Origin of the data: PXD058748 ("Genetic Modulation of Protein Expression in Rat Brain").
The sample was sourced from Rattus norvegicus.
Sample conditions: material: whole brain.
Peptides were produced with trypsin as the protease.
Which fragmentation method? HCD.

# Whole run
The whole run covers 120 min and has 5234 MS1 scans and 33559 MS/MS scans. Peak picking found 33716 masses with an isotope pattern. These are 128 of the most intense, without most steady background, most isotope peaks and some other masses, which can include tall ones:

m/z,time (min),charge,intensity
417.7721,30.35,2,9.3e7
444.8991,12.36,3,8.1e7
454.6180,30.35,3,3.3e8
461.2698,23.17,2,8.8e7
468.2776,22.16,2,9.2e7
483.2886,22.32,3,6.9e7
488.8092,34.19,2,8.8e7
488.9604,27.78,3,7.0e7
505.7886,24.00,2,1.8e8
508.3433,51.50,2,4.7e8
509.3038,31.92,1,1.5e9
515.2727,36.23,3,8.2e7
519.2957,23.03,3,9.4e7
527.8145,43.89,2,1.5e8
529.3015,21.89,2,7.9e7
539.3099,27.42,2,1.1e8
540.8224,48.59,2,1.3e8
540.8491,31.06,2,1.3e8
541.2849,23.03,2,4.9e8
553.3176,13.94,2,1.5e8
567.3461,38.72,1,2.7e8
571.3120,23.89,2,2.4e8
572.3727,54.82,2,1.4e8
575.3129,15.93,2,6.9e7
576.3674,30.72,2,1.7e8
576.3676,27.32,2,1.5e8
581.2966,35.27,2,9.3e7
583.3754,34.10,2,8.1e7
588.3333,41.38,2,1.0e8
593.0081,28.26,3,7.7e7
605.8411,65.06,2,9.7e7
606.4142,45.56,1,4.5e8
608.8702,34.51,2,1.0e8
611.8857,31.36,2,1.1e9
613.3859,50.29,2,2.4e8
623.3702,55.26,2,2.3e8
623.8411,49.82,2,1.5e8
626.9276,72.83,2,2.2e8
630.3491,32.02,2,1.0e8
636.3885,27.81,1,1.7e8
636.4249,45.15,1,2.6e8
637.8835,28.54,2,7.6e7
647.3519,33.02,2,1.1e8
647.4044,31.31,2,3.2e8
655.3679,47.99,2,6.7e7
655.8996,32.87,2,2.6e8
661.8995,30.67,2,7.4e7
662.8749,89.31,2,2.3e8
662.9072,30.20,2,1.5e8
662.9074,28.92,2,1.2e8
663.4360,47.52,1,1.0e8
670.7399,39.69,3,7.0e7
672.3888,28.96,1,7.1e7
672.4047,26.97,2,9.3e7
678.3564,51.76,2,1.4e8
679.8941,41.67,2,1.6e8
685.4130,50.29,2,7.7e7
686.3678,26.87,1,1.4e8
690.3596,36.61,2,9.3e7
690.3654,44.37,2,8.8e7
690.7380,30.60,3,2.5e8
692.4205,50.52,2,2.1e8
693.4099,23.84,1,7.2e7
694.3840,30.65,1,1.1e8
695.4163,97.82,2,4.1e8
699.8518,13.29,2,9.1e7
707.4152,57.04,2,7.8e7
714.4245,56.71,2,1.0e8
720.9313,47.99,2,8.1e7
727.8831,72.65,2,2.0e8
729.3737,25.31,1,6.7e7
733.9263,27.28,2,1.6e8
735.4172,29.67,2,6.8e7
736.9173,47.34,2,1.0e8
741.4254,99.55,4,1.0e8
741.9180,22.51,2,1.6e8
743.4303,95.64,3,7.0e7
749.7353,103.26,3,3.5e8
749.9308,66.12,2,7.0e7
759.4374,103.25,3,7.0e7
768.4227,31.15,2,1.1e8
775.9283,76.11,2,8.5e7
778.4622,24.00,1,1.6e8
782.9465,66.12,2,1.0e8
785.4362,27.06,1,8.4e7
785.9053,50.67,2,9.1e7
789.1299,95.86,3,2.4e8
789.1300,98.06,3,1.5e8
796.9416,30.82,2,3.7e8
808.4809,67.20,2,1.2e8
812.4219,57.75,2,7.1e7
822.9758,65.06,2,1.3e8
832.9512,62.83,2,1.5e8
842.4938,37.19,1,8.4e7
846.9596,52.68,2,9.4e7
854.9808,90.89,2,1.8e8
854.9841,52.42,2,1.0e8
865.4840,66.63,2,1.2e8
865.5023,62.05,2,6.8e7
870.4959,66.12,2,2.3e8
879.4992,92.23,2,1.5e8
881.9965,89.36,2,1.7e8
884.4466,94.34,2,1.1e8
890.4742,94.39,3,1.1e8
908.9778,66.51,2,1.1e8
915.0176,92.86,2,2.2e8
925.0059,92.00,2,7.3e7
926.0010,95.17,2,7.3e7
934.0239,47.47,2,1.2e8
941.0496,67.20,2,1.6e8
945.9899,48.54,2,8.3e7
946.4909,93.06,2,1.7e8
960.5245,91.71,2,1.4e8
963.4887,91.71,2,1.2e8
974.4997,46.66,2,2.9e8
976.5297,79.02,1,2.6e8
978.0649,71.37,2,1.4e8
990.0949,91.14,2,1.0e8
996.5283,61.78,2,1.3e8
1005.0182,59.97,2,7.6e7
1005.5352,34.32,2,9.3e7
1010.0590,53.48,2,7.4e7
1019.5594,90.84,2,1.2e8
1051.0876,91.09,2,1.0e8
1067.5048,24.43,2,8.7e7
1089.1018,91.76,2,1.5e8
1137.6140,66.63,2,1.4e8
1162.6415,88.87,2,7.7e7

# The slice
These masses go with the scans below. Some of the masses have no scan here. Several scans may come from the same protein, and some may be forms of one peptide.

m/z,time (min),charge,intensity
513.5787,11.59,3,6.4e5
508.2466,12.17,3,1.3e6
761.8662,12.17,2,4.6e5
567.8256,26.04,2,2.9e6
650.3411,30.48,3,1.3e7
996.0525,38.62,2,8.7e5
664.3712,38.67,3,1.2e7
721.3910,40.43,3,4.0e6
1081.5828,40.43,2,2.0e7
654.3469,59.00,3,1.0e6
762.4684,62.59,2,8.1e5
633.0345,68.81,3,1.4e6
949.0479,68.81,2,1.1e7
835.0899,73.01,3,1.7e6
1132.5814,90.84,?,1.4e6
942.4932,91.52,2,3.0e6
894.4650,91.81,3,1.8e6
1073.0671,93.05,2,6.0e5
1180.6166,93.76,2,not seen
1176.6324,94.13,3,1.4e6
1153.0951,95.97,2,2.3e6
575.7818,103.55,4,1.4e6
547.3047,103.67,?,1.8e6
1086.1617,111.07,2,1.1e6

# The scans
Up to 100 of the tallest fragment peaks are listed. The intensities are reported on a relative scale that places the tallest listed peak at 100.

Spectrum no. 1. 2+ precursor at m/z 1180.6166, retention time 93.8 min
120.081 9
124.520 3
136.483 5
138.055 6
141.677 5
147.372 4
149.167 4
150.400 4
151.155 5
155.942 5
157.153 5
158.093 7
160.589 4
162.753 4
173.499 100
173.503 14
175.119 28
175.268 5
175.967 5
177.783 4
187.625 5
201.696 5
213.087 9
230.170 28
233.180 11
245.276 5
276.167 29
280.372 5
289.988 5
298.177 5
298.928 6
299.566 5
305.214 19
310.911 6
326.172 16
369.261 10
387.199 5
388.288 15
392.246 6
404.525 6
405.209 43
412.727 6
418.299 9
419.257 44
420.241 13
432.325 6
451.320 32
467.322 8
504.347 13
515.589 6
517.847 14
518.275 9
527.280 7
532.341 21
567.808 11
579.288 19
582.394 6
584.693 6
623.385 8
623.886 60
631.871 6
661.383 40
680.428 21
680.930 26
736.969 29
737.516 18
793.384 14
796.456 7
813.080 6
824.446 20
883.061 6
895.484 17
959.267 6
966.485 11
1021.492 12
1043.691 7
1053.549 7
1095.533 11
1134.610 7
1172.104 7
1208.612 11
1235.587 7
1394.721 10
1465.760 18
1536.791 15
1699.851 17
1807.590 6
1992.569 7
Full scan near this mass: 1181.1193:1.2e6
Hits:
1) (+304.21)-NIEYAASVLEAVYIDETR, probability 99%
From: Phosphodiesterase (Pde1a, A0A8I5Y792)
Assignments: {"175.12": "y1+", "276.17": "y2+", "405.21": "y3+", "966.49": "y8+", "1095.53": "y9+", "1208.61": "y10+", "1536.79": "y14+", "1699.85": "y15+", "419.26": "b1+", "532.34": "b2+", "661.38": "b3+", "824.45": "b4+", "895.48": "b5+", "1053.55": "b7+", "158.09": "y1-NH3+", "387.20": "y3-H2O+", "1134.61": "b8-H2O+", "504.35": "a2+", "796.46": "a4+", "1172.10": "precursor-NH3++", "305.21": "cleaved tag"}

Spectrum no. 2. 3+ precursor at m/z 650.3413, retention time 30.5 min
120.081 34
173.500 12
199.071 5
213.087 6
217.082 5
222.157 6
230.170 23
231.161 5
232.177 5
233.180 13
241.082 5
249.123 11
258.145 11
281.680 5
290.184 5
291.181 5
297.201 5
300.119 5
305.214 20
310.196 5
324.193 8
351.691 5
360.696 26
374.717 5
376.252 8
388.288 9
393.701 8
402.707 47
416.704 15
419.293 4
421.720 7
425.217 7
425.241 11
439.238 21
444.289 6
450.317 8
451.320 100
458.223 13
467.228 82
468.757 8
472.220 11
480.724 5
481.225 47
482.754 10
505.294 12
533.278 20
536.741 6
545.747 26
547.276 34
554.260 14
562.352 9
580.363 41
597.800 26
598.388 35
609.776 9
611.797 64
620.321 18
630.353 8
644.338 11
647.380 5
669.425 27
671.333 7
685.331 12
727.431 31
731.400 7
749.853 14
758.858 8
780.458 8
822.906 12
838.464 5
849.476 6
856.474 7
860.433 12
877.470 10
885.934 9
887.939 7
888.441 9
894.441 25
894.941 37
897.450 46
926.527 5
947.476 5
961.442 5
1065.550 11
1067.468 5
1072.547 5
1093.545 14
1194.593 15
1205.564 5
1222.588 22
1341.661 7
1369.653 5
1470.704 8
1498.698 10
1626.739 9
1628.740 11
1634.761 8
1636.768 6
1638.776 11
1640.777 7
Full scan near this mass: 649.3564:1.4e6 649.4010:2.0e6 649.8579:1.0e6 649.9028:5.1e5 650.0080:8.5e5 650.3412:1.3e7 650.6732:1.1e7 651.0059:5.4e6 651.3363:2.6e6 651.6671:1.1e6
Hits:
1) (+304.21)-RGETESEEFEK(+304.21), probability 99%
From: Non-muscle caldesmon (Cald1, Q62736)
Assignments: {"451.32": "y1+", "580.36": "y2+", "727.43": "y3+", "856.47": "y4+", "1072.55": "y6+", "231.16": "b1++", "647.38": "b3+", "324.19": "b3++", "374.72": "b4++", "877.47": "b5+", "439.24": "b5++", "482.75": "b6++", "1093.55": "b7+", "547.28": "b7++", "1222.59": "b8+", "611.80": "b8++", "1369.65": "b9+", "685.33": "b9++", "1498.70": "b10+", "749.85": "b10++", "562.35": "y2-H2O+", "281.68": "y2-H2O++", "838.46": "y4-H2O+", "1470.70": "y10-H2O+", "630.35": "b3-NH3+", "731.40": "b4-NH3+", "947.48": "b6-NH3+", "1205.56": "b8-NH3+", "849.48": "a5+", "1065.55": "a7+", "1194.59": "a8+", "1341.66": "a9+", "644.34": "precursor-H2O+++", "120.08": "immonium F", "305.21": "cleaved tag"}

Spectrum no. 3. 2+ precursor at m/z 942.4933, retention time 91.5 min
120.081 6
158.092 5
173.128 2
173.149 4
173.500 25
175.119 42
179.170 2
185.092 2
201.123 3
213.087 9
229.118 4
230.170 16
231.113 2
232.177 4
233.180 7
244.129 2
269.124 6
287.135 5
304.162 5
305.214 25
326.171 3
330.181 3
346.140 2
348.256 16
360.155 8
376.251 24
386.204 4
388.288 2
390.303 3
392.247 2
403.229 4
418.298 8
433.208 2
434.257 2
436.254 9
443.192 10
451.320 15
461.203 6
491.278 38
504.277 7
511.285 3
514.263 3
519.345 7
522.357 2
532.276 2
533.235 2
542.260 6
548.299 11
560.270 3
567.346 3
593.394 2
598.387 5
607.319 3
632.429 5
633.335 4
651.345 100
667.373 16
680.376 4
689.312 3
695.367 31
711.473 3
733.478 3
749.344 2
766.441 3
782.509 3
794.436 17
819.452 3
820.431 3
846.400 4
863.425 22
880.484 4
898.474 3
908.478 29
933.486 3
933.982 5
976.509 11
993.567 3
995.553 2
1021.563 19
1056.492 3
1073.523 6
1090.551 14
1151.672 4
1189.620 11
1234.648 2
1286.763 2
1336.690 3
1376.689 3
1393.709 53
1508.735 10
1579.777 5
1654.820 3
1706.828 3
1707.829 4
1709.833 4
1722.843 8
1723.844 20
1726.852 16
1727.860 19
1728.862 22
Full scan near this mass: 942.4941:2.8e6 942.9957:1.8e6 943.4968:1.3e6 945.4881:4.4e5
Hits:
1) (+304.21)-ADGFVNLPDFTVER, probability 99%
From: Interactor protein for cytohesin exchange factors 1 (Ipcef1, Q80VL0)
Assignments: {"175.12": "y1+", "304.16": "y2+", "403.23": "y3+", "504.28": "y4+", "651.35": "y5+", "863.43": "y7+", "976.51": "y8+", "1090.55": "y9+", "1189.62": "y10+", "1336.69": "y11+", "1393.71": "y12+", "1508.74": "y13+", "376.25": "b1+", "491.28": "b2+", "548.30": "b3+", "695.37": "b4+", "794.44": "b5+", "908.48": "b6+", "1021.56": "b7+", "158.09": "y1-NH3+", "287.14": "y2-NH3+", "386.20": "y3-NH3+", "633.34": "y5-H2O+", "749.34": "y6-NH3+", "846.40": "y7-NH3+", "1073.52": "y9-NH3+", "1376.69": "y12-NH3+", "348.26": "a1+", "667.37": "a4+", "766.44": "a5+", "880.48": "a6+", "993.57": "a7+", "933.49": "precursor-H2O++", "933.98": "precursor-NH3++", "173.13": "internal TV-CO", "185.09": "internal PD-CO", "201.12": "internal TV", "213.09": "internal PD", "229.12": "internal VE", "326.17": "internal LPD", "360.16": "internal PDF", "461.20": "internal PDFT", "560.27": "internal PDFTV", "689.31": "internal PDFTVE", "120.08": "immonium F", "305.21": "cleaved tag"}

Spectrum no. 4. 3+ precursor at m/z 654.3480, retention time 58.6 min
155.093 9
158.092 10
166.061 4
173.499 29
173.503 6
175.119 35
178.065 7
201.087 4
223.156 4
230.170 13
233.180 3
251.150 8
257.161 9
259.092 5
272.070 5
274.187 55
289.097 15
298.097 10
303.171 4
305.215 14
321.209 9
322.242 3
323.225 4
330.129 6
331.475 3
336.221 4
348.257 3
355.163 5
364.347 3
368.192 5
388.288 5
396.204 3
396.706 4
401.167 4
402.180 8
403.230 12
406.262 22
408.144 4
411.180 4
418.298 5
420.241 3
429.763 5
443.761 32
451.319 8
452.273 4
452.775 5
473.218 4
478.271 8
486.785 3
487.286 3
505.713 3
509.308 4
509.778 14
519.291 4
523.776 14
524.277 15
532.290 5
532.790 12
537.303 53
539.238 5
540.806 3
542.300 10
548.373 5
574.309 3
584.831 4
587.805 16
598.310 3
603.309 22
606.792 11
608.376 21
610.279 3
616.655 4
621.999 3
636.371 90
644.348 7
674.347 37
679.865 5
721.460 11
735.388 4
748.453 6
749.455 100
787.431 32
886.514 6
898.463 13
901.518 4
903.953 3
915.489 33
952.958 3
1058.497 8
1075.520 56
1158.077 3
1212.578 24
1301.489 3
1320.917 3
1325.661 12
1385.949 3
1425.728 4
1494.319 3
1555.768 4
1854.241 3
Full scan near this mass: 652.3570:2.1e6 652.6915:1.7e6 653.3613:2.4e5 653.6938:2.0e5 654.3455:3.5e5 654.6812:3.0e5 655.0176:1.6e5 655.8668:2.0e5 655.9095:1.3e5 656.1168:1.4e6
Hits:
1) (+304.21)-TMVLHC(+57.02)QLAAEEVR, probability 99%
From: C2CD2-like (C2cd2l, F7EUW3)
Assignments: {"175.12": "y1+", "274.19": "y2+", "403.23": "y3+", "603.31": "y5+", "674.35": "y6+", "787.43": "y7+", "915.49": "y8+", "1075.52": "y9+", "1212.58": "y10+", "606.79": "y10++", "1325.66": "y11+", "1555.77": "y13+", "406.26": "b1+", "537.30": "b2+", "636.37": "b3+", "749.46": "b4+", "886.51": "b5+", "443.76": "b5++", "523.78": "b6++", "587.81": "b7++", "644.35": "b8++", "679.87": "b9++", "158.09": "y1-NH3+", "257.16": "y2-NH3+", "898.46": "y8-NH3+", "1058.50": "y9-NH3+", "519.29": "b2-H2O+", "509.31": "a2+", "608.38": "a3+", "721.46": "a4+", "201.09": "internal AE", "223.16": "internal LH-CO", "251.15": "internal LH", "259.09": "internal EE", "289.10": "internal C(+57.02)Q", "298.10": "internal HC(+57.02)", "330.13": "internal AEE", "401.17": "internal AAEE", "402.18": "internal C(+57.02)QL", "411.18": "internal LHC(+57.02)", "473.22": "internal C(+57.02)QLA", "539.24": "internal LHC(+57.02)Q", "305.22": "cleaved tag", "524.28": "b6++ isotope"}

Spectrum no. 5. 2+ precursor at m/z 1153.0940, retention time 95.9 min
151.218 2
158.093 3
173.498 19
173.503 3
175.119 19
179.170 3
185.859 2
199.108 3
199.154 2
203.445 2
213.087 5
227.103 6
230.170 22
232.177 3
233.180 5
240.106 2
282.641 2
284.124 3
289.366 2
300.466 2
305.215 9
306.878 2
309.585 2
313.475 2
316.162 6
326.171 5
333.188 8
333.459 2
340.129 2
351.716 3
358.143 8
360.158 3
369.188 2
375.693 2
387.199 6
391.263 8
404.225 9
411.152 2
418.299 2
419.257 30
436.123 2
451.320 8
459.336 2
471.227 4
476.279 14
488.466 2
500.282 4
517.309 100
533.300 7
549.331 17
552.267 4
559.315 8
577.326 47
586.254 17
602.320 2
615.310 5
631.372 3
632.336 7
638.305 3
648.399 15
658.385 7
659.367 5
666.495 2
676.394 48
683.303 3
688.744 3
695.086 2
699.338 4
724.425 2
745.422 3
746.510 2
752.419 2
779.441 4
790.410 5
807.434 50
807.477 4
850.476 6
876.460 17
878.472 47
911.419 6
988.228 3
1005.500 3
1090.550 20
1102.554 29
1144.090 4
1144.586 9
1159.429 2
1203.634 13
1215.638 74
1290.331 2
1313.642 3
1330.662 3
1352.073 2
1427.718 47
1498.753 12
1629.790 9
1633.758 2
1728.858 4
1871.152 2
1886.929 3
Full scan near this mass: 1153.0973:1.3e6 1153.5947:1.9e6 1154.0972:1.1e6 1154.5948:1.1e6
Hits:
1) (+304.21)-NGTVMAPDLPEMLDLAGTR, probability 99%
From: Microtubule-associated protein 2 (Map2, P15146)
Assignments: {"175.12": "y1+", "333.19": "y3+", "404.23": "y4+", "517.31": "y5+", "632.34": "y6+", "745.42": "y7+", "876.46": "y8+", "1005.50": "y9+", "1102.55": "y10+", "1215.64": "y11+", "1330.66": "y12+", "1427.72": "y13+", "1498.75": "y14+", "1629.79": "y15+", "1728.86": "y16+", "1886.93": "y18+", "419.26": "b1+", "476.28": "b2+", "577.33": "b3+", "676.39": "b4+", "807.43": "b5+", "878.47": "b6+", "1090.55": "b8+", "1203.63": "b9+", "158.09": "y1-NH3+", "316.16": "y3-NH3+", "387.20": "y4-NH3+", "500.28": "y5-NH3+", "615.31": "y6-NH3+", "1313.64": "y12-NH3+", "559.32": "b3-H2O+", "658.39": "b4-H2O+", "659.37": "b4-NH3+", "790.41": "b5-NH3+", "391.26": "a1+", "549.33": "a3+", "648.40": "a4+", "779.44": "a5+", "850.48": "a6+", "1144.09": "precursor-H2O++", "1144.59": "precursor-NH3++", "199.11": "internal PE-CO", "213.09": "internal PD", "227.10": "internal PE", "284.12": "internal APD", "326.17": "internal PDL", "358.14": "internal PEM", "360.16": "internal MLD", "471.23": "internal LPEM", "552.27": "internal PDLPE", "586.25": "internal PEMLD", "683.30": "internal PDLPEM", "699.34": "internal PEMLDL", "305.22": "cleaved tag"}

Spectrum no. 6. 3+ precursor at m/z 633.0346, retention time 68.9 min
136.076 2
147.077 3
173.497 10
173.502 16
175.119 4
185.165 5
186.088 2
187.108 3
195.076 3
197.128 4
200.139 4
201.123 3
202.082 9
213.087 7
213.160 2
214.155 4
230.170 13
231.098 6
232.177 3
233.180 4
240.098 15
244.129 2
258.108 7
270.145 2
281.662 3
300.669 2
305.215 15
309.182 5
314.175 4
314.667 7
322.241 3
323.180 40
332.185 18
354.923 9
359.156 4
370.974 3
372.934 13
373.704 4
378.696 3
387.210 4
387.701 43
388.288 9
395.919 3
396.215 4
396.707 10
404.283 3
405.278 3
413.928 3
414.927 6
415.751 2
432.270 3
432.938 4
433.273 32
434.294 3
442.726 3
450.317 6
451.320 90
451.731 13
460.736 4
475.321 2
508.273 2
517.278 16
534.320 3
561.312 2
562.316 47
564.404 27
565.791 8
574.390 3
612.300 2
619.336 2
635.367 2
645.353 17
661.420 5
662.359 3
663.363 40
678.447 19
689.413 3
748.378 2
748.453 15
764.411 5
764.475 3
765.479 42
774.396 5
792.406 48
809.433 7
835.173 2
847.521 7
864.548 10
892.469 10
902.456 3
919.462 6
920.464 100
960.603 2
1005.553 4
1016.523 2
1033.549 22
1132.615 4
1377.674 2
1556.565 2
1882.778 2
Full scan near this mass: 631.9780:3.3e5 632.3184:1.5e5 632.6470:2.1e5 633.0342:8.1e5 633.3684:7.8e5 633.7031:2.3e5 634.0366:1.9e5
Hits:
1) (+304.21)-QETEQLVSNLK(+304.21), probability 99%
From: Unconventional myosin-Va (Myo5a, Q9QYF3)
Assignments: {"451.32": "y1+", "564.40": "y2+", "678.45": "y3+", "765.48": "y4+", "864.55": "y5+", "433.27": "b1+", "562.32": "b2+", "663.36": "b3+", "792.41": "b4+", "920.46": "b5+", "1033.55": "b6+", "1132.62": "b7+", "434.29": "y1-NH3+", "661.42": "y3-NH3+", "748.45": "y4-NH3+", "847.52": "y5-NH3+", "960.60": "y6-NH3+", "645.35": "b3-H2O+", "774.40": "b4-H2O+", "902.46": "b5-H2O+", "1016.52": "b6-NH3+", "405.28": "a1+", "534.32": "a2+", "635.37": "a3+", "764.41": "a4+", "892.47": "a5+", "1005.55": "a6+", "185.17": "internal LV-CO", "187.11": "internal VS", "202.08": "internal SN", "213.09": "internal ET-H2O", "213.16": "internal LV", "231.10": "internal ET", "240.10": "internal EQ-H2O", "258.11": "internal EQ", "359.16": "internal TEQ", "305.22": "cleaved tag"}

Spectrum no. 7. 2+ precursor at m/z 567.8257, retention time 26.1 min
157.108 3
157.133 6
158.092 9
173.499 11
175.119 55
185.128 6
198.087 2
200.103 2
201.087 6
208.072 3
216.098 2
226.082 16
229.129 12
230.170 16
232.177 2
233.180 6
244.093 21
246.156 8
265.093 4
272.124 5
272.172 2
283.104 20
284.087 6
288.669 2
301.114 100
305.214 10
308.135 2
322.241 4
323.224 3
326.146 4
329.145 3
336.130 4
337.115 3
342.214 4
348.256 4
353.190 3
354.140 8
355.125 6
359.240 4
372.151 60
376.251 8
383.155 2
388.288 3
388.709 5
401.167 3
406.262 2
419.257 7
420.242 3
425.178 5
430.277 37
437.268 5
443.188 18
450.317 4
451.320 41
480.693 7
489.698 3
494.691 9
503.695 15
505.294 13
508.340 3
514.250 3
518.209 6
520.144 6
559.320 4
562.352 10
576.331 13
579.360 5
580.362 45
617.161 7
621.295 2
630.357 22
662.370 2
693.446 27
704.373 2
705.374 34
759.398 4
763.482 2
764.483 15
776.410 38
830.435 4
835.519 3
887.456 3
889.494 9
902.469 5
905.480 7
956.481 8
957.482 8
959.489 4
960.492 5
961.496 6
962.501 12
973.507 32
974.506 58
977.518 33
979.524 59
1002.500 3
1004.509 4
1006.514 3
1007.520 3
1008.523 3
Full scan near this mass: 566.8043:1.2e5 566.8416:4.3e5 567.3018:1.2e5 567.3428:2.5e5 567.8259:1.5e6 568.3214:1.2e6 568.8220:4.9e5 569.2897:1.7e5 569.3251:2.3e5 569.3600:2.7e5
Hits:
1) (+304.21)-AEAEALAR, probability 99%
From: Acyl-coenzyme A thioesterase MBLAC2 (Mblac2, D4A249)
Assignments: {"175.12": "y1+", "246.16": "y2+", "359.24": "y3+", "430.28": "y4+", "559.32": "y5+", "630.36": "y6+", "759.40": "y7+", "376.25": "b1+", "505.29": "b2+", "576.33": "b3+", "705.37": "b4+", "776.41": "b5+", "889.49": "b6+", "157.11": "y1-H2O+", "158.09": "y1-NH3+", "229.13": "y2-NH3+", "342.21": "y3-NH3+", "348.26": "a1+", "272.12": "internal AEA", "401.17": "internal EAEA", "305.21": "cleaved tag"}

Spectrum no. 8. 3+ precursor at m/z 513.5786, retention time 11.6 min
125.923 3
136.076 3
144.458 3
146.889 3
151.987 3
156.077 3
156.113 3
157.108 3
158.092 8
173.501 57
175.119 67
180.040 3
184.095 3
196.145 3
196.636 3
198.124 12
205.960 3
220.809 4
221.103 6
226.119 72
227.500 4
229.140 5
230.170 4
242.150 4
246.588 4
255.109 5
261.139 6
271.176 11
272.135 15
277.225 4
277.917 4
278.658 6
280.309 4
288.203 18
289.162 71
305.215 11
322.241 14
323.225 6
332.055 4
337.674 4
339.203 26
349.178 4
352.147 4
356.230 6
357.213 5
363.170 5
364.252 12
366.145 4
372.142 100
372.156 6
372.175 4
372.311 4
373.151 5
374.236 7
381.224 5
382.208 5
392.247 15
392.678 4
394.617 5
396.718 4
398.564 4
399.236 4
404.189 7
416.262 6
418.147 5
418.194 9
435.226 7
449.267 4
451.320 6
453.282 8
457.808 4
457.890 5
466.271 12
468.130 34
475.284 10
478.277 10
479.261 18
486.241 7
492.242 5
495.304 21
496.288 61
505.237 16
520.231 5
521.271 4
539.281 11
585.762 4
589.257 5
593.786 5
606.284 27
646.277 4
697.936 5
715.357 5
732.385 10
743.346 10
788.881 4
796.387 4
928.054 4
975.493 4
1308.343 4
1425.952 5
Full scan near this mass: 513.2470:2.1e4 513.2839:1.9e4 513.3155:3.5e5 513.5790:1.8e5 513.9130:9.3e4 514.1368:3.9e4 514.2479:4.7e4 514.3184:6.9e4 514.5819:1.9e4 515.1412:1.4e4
Hits:
1) (+304.21)-SM(+15.99)QEHTTDNR, probability 99%
From: Synaptojanin-1 (Synj1, Q62910)
Assignments: {"175.12": "y1+", "289.16": "y2+", "404.19": "y3+", "505.24": "y4+", "606.28": "y5+", "743.35": "y6+", "372.18": "y6++", "392.25": "b1+", "539.28": "b2+", "796.39": "b4+", "157.11": "y1-H2O+", "158.09": "y1-NH3+", "272.14": "y2-NH3+", "589.26": "y5-NH3+", "363.17": "y6-H2O++", "475.28": "b2-CH4SO+", "521.27": "b2-H2O+", "732.39": "b4-CH4SO+", "364.25": "a1+", "492.24": "precursor-CH4SO+++", "305.22": "cleaved tag"}

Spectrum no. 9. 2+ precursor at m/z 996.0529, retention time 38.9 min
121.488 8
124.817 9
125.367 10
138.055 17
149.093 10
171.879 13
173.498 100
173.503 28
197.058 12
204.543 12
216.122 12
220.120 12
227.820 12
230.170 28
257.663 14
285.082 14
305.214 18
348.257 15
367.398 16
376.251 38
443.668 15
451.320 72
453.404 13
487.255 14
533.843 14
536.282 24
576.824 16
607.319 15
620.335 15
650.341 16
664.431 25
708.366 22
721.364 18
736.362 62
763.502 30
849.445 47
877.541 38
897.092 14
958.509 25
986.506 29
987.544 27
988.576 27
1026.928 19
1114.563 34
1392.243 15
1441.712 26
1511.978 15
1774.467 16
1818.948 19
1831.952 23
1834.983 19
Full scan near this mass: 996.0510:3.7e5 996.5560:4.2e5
Hits:
1) (+304.21)-AC(+57.02)AELHQNVNVK(+304.21), probability 99%
From: Vacuolar protein sorting-associated protein 35 (Vps35, A0A8I6AI89)
Assignments: {"451.32": "y1+", "664.43": "y3+", "763.50": "y4+", "877.54": "y5+", "376.25": "b1+", "536.28": "b2+", "607.32": "b3+", "736.36": "b4+", "849.45": "b5+", "986.51": "b6+", "1114.56": "b7+", "1441.71": "b10+", "721.36": "b10++", "988.58": "y6-NH3+", "348.26": "a1+", "708.37": "a4+", "958.51": "a6+", "987.54": "precursor-NH3++", "305.21": "cleaved tag"}

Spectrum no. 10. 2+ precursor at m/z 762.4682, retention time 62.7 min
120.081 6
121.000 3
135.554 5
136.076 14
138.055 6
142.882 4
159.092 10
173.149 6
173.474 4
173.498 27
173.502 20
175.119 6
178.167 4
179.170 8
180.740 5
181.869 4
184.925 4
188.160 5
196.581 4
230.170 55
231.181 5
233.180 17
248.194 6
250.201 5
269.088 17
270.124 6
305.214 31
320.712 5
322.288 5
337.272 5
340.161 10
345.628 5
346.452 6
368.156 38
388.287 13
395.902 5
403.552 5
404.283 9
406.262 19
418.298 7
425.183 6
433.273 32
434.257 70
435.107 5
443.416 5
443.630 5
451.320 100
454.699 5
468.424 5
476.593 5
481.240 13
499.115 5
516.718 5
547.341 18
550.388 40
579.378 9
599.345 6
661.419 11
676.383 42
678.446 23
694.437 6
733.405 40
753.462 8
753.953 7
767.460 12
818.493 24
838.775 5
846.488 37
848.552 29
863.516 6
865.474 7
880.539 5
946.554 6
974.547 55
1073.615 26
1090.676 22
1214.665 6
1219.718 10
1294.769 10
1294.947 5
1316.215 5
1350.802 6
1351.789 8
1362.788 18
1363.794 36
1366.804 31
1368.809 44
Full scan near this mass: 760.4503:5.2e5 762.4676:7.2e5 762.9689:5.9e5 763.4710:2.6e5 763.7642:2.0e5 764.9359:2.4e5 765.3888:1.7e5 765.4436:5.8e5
Hits:
1) (+304.21)-ELEGLQVK(+304.21), probability 99%
From: Taxilin alpha (Txlna, B2GV14)
Assignments: {"451.32": "y1+", "550.39": "y2+", "678.45": "y3+", "848.55": "y5+", "1090.68": "y7+", "434.26": "b1+", "547.34": "b2+", "676.38": "b3+", "733.41": "b4+", "846.49": "b5+", "974.55": "b6+", "1073.62": "b7+", "661.42": "y3-NH3+", "406.26": "a1+", "818.49": "a5+", "946.55": "a6+", "753.46": "precursor-H2O++", "753.95": "precursor-NH3++", "305.21": "cleaved tag"}

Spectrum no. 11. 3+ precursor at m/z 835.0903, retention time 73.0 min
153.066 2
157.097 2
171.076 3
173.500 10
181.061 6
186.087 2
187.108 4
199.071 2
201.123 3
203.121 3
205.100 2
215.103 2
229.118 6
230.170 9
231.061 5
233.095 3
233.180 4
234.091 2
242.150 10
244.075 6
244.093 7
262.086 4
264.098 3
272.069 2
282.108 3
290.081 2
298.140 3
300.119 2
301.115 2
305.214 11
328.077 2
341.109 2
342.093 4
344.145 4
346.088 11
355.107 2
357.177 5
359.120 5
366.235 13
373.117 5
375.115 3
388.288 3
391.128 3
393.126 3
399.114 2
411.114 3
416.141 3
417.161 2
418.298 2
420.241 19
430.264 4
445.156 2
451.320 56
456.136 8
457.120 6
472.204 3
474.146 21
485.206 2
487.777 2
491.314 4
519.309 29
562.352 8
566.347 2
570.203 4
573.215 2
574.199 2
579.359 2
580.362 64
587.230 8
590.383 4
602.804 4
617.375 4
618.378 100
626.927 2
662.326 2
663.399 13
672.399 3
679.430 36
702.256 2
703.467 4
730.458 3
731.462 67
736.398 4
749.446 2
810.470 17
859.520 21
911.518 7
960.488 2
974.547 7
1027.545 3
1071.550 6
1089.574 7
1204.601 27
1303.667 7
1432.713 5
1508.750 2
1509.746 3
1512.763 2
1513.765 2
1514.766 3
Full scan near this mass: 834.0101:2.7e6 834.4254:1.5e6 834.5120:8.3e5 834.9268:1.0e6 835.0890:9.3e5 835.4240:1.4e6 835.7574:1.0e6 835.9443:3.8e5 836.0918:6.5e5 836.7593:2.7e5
Hits:
1) (+304.21)-DVVIQDDDVEC(+57.02)TMVEK(+304.21), probability 99%
From: Protein kinase C beta type (Prkcb, P68403) (or a close relative)
Assignments: {"451.32": "y1+", "580.36": "y2+", "679.43": "y3+", "810.47": "y4+", "911.52": "y5+", "1071.55": "y6+", "662.33": "y14+++", "420.24": "b1+", "519.31": "b2+", "618.38": "b3+", "731.46": "b4+", "859.52": "b5+", "974.55": "b6+", "1089.57": "b7+", "1204.60": "b8+", "1303.67": "b9+", "1432.71": "b10+", "562.35": "y2-H2O+", "491.31": "a2+", "590.38": "a3+", "703.47": "a4+", "187.11": "internal DV-CO", "201.12": "internal VE-CO", "205.10": "internal TM-CO", "215.10": "internal DV", "229.12": "internal VE", "231.06": "internal DD", "233.10": "internal TM", "234.09": "internal C(+57.02)T-CO", "242.15": "internal IQ", "244.08": "internal C(+57.02)T-H2O", "244.09": "internal QD", "262.09": "internal C(+57.02)T", "272.07": "internal EC(+57.02)-H2O", "290.08": "internal EC(+57.02)", "344.15": "internal DVE", "346.09": "internal DDD", "357.18": "internal IQD", "359.12": "internal QDD", "373.12": "internal EC(+57.02)T-H2O", "375.12": "internal C(+57.02)TM-H2O", "391.13": "internal EC(+57.02)T", "393.13": "internal C(+57.02)TM", "445.16": "internal DDDV", "472.20": "internal IQDD", "474.15": "internal QDDD", "305.21": "cleaved tag"}

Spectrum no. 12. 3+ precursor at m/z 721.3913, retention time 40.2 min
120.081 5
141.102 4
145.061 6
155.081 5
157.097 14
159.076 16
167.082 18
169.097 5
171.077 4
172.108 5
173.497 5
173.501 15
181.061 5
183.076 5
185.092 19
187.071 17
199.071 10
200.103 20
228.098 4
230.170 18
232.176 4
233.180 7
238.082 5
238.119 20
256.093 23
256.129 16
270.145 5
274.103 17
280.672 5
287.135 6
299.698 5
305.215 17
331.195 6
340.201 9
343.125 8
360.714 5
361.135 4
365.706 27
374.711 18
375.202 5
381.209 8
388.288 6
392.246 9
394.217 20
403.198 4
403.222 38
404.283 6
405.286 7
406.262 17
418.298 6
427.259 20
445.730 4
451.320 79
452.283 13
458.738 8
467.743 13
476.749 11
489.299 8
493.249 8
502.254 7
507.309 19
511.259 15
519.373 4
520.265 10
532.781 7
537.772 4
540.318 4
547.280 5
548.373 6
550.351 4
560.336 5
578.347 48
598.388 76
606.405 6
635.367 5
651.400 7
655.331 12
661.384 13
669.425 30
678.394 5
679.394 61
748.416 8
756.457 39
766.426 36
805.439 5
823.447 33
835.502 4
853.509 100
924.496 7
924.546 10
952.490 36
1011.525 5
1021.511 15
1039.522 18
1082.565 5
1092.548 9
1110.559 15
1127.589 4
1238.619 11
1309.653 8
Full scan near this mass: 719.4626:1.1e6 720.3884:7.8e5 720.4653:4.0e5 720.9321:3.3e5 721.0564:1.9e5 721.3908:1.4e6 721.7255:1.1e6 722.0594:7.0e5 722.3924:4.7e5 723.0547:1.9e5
Hits:
1) (+304.21)-TTATSGESAQAPSAFK(+304.21), probability 99%
From: Microtubule-associated protein 2 (Map2, P15146)
Assignments: {"451.32": "y1+", "598.39": "y2+", "299.70": "y2++", "669.43": "y3+", "756.46": "y4+", "853.51": "y5+", "427.26": "y5++", "924.55": "y6+", "406.26": "b1+", "507.31": "b2+", "578.35": "b3+", "679.39": "b4+", "766.43": "b5+", "823.45": "b6+", "952.49": "b7+", "1039.52": "b8+", "1110.56": "b9+", "1238.62": "b10+", "1309.65": "b11+", "835.50": "y5-H2O+", "489.30": "b2-H2O+", "560.34": "b3-H2O+", "661.38": "b4-H2O+", "748.42": "b5-H2O+", "805.44": "b6-H2O+", "1021.51": "b8-H2O+", "1092.55": "b9-H2O+", "550.35": "a3+", "651.40": "a4+", "924.50": "a7+", "1011.53": "a8+", "1082.57": "a9+", "141.10": "internal AP-CO", "145.06": "internal SG", "157.10": "internal PS-CO", "159.08": "internal SA", "167.08": "internal PS-H2O", "169.10": "internal AP", "172.11": "internal AQ-CO", "185.09": "internal PS", "187.07": "internal GE", "200.10": "internal AQ", "238.12": "internal APS-H2O", "256.09": "internal SGE-H2O", "256.13": "internal APS", "274.10": "internal SGE", "287.14": "internal SAQ", "361.14": "internal SGES", "403.20": "internal PSAF", "120.08": "immonium F", "305.22": "cleaved tag"}

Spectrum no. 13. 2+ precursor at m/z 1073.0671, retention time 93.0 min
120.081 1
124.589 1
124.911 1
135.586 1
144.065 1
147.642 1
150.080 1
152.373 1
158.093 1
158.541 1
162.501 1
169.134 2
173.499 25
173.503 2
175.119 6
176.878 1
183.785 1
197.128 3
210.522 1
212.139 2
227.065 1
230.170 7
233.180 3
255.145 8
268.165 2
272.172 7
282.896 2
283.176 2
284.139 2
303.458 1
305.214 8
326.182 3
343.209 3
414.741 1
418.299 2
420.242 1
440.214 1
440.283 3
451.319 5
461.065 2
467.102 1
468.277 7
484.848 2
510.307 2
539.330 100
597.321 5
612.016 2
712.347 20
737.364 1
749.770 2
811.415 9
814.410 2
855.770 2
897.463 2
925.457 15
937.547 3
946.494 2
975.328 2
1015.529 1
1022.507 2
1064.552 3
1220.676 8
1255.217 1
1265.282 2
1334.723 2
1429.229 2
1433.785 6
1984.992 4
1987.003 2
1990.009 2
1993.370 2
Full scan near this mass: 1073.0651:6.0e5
Hits:
1) (+304.21)-YEDVNPWLLGDPVAPR, probability 99%
From: Multiple inositol polyphosphate phosphatase 1 (Minpp1, O35217)
Assignments: {"175.12": "y1+", "272.17": "y2+", "343.21": "y3+", "539.33": "y5+", "937.55": "y9+", "1220.68": "y11+", "1334.72": "y12+", "1433.79": "y13+", "468.28": "b1+", "597.32": "b2+", "712.35": "b3+", "811.42": "b4+", "925.46": "b5+", "1022.51": "b6+", "158.09": "y1-NH3+", "255.15": "y2-NH3+", "326.18": "y3-NH3+", "440.28": "a1+", "897.46": "a5+", "1064.55": "precursor-NH3++", "169.13": "internal PV-CO", "197.13": "internal PV", "268.17": "internal PVA", "284.14": "internal PW", "510.31": "internal PWLL", "305.21": "cleaved tag"}

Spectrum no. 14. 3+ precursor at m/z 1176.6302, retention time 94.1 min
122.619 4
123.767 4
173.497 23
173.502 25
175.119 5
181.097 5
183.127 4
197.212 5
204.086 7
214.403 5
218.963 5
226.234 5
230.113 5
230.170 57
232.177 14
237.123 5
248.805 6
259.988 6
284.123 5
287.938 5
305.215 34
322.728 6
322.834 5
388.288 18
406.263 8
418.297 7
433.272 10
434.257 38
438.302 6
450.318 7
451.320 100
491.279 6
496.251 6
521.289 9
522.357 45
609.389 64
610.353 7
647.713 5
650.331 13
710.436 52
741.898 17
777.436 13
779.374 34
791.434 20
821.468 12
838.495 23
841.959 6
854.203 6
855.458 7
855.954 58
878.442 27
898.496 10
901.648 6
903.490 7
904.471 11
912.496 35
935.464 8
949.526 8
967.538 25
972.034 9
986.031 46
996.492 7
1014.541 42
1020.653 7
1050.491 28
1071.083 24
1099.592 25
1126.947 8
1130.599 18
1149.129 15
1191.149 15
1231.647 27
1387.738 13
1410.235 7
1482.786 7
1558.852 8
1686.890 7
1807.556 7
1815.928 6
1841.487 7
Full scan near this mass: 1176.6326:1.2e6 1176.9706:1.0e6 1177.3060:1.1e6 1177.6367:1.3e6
Hits:
1) (+304.21)-ESEEVGDK(+304.21)VELFGLGVTYEQTSAK(+304.21), probability 99%
From: Microtubule-associated protein 2 (Map2, P15146)
Assignments: {"451.32": "y1+", "522.36": "y2+", "609.39": "y3+", "710.44": "y4+", "838.50": "y5+", "967.54": "y6+", "1130.60": "y7+", "1231.65": "y8+", "1387.74": "y10+", "434.26": "b1+", "521.29": "b2+", "650.33": "b3+", "779.37": "b4+", "878.44": "b5+", "935.46": "b6+", "1050.49": "b7+", "1482.79": "b8+", "741.90": "b8++", "791.43": "b9++", "855.95": "b10++", "912.50": "b11++", "986.03": "b12++", "1014.54": "b13++", "1071.08": "b14++", "1099.59": "b15++", "1149.13": "b16++", "821.47": "y5-NH3+", "949.53": "y6-H2O+", "1686.89": "y13-H2O+", "903.49": "b11-H2O++", "1191.15": "b17-NH3++", "406.26": "a1+", "230.11": "internal QT", "305.22": "cleaved tag"}

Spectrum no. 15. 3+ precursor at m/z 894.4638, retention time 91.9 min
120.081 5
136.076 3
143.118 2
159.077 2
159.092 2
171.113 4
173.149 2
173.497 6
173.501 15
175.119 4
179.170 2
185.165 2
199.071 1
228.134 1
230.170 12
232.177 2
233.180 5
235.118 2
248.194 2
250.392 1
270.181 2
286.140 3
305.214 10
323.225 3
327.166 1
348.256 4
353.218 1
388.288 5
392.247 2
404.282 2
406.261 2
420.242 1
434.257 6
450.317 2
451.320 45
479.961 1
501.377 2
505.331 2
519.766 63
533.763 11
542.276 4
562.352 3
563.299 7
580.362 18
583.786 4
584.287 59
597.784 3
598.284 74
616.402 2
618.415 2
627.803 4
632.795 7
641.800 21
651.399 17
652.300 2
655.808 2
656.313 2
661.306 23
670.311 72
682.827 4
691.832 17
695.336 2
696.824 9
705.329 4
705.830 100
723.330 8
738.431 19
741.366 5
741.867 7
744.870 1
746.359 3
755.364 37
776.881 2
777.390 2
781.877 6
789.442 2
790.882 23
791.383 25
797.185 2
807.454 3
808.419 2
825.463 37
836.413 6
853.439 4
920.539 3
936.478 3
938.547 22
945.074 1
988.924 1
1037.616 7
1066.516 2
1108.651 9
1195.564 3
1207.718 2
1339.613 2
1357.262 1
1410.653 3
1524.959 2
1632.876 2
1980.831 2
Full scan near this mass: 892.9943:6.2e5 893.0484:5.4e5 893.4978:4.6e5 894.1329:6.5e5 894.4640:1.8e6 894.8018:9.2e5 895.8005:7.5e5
Hits:
1) (+304.21)-EEC(+57.02)LM(+15.99)FESGAVAVLSSAEK(+304.21), probability 99%
From: Synaptojanin-1 (Synj1, Q62910)
Assignments: {"451.32": "y1+", "580.36": "y2+", "651.40": "y3+", "738.43": "y4+", "825.46": "y5+", "938.55": "y6+", "1037.62": "y7+", "1108.65": "y8+", "1207.72": "y9+", "434.26": "b1+", "563.30": "b2+", "723.33": "b3+", "836.41": "b4+", "562.35": "y2-H2O+", "807.45": "y5-H2O+", "920.54": "y6-H2O+", "1066.52": "b6-CH4SO+", "1195.56": "b7-CH4SO+", "1339.61": "b9-CH4SO+", "1410.65": "b10-CH4SO+", "406.26": "a1+", "695.34": "a3+", "808.42": "a4+", "228.13": "internal GAV", "270.18": "internal VAV", "120.08": "immonium F", "305.21": "cleaved tag"}

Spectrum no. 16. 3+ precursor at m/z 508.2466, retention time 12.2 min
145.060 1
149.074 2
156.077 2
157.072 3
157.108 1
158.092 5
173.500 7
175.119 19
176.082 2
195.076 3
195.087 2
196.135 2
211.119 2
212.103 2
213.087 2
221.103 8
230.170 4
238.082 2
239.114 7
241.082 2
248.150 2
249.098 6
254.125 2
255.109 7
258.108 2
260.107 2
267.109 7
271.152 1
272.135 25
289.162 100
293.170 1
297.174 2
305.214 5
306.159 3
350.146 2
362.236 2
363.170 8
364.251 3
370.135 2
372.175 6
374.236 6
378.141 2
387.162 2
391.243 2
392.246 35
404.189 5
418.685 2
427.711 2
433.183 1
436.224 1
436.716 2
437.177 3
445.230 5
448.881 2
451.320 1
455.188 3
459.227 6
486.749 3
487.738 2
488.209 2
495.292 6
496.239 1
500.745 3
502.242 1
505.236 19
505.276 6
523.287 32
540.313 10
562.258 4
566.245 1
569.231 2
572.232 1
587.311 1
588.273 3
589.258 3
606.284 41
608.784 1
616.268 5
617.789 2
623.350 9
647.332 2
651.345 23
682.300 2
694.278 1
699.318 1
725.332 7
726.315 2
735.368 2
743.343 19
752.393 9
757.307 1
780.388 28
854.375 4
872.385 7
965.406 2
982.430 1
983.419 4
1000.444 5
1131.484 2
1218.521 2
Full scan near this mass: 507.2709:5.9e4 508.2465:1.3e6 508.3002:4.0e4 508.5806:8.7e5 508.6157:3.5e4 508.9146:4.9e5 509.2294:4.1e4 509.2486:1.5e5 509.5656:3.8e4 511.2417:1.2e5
Against scan 8, this peptide measures about 16.00 Da lighter. Recurring here: that scan's b1+, y1+, y2+, y3+, y4+, y5+, y6+ and y6++. Shifted by that mass: scan 8's b2+ to 523.29, b4+ to 780.39.
Hits:
1) (+304.21)-SMQEHTTDNR, probability 99%
From: Synaptojanin-1 (Synj1, Q62910)
Assignments: {"175.12": "y1+", "289.16": "y2+", "404.19": "y3+", "505.24": "y4+", "606.28": "y5+", "743.34": "y6+", "372.18": "y6++", "872.39": "y7+", "1000.44": "y8+", "1131.48": "y9+", "566.25": "y9++", "392.25": "b1+", "523.29": "b2+", "651.35": "b3+", "780.39": "b4+", "459.23": "b5++", "617.79": "b8++", "157.11": "y1-H2O+", "158.09": "y1-NH3+", "271.15": "y2-H2O+", "272.14": "y2-NH3+", "387.16": "y3-NH3+", "488.21": "y4-NH3+", "588.27": "y5-H2O+", "589.26": "y5-NH3+", "725.33": "y6-H2O+", "726.32": "y6-NH3+", "363.17": "y6-H2O++", "854.38": "y7-H2O+", "982.43": "y8-H2O+", "983.42": "y8-NH3+", "505.28": "b2-H2O+", "500.75": "b6-H2O++", "608.78": "b8-H2O++", "364.25": "a1+", "495.29": "a2+", "623.35": "a3+", "752.39": "a4+", "502.24": "precursor-H2O+++", "211.12": "internal HT-CO", "221.10": "internal HT-H2O", "239.11": "internal HT", "249.10": "internal EH-H2O", "258.11": "internal QE", "260.11": "internal MQ", "267.11": "internal EH", "455.19": "internal HTTD", "305.21": "cleaved tag"}

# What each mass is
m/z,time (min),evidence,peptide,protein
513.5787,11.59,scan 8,(+304.21)-SM(+15.99)QEHTTDNR,Synj1
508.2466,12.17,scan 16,(+304.21)-SMQEHTTDNR,Synj1
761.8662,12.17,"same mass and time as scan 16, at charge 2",(+304.21)-SMQEHTTDNR,Synj1
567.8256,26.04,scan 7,(+304.21)-AEAEALAR,Mblac2
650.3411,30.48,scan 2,(+304.21)-RGETESEEFEK(+304.21),Cald1
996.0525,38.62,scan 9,(+304.21)-AC(+57.02)AELHQNVNVK(+304.21),Vps35
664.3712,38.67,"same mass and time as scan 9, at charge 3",(+304.21)-AC(+57.02)AELHQNVNVK(+304.21),Vps35
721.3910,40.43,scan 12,(+304.21)-TTATSGESAQAPSAFK(+304.21),Map2
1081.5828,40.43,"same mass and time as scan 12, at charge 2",(+304.21)-TTATSGESAQAPSAFK(+304.21),Map2
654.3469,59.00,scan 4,(+304.21)-TMVLHC(+57.02)QLAAEEVR,C2cd2l
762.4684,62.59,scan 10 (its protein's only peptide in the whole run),(+304.21)-ELEGLQVK(+304.21),Txlna (rests on one peptide)
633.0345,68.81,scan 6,(+304.21)-QETEQLVSNLK(+304.21),Myo5a
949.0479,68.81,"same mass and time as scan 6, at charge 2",(+304.21)-QETEQLVSNLK(+304.21),Myo5a
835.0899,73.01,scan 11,(+304.21)-DVVIQDDDVEC(+57.02)TMVEK(+304.21),Prkcb (or a close relative)
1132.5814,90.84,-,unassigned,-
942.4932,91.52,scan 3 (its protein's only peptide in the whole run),(+304.21)-ADGFVNLPDFTVER,Ipcef1 (rests on one peptide)
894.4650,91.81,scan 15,(+304.21)-EEC(+57.02)LM(+15.99)FESGAVAVLSSAEK(+304.21),Synj1
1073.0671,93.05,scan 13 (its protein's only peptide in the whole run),(+304.21)-YEDVNPWLLGDPVAPR,Minpp1 (rests on one peptide)
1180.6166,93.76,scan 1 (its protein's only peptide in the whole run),(+304.21)-NIEYAASVLEAVYIDETR,Pde1a (rests on one peptide)
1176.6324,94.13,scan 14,(+304.21)-ESEEVGDK(+304.21)VELFGLGVTYEQTSAK(+304.21),Map2
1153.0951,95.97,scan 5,(+304.21)-NGTVMAPDLPEMLDLAGTR,Map2
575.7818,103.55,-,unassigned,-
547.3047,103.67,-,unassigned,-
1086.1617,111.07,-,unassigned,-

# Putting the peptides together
- Scans 5, 12 and 14: 3 peptides of Microtubule-associated protein 2 (Map2, P15146). These scans cover residues 802-820, 982-1005 and 1513-1528 of its 1861 residues.
- Scans 8, 15 and 16: 2 peptides of Synaptojanin-1 (Synj1, Q62910). These scans cover residues 28-46 and 148-157 of its 1574 residues.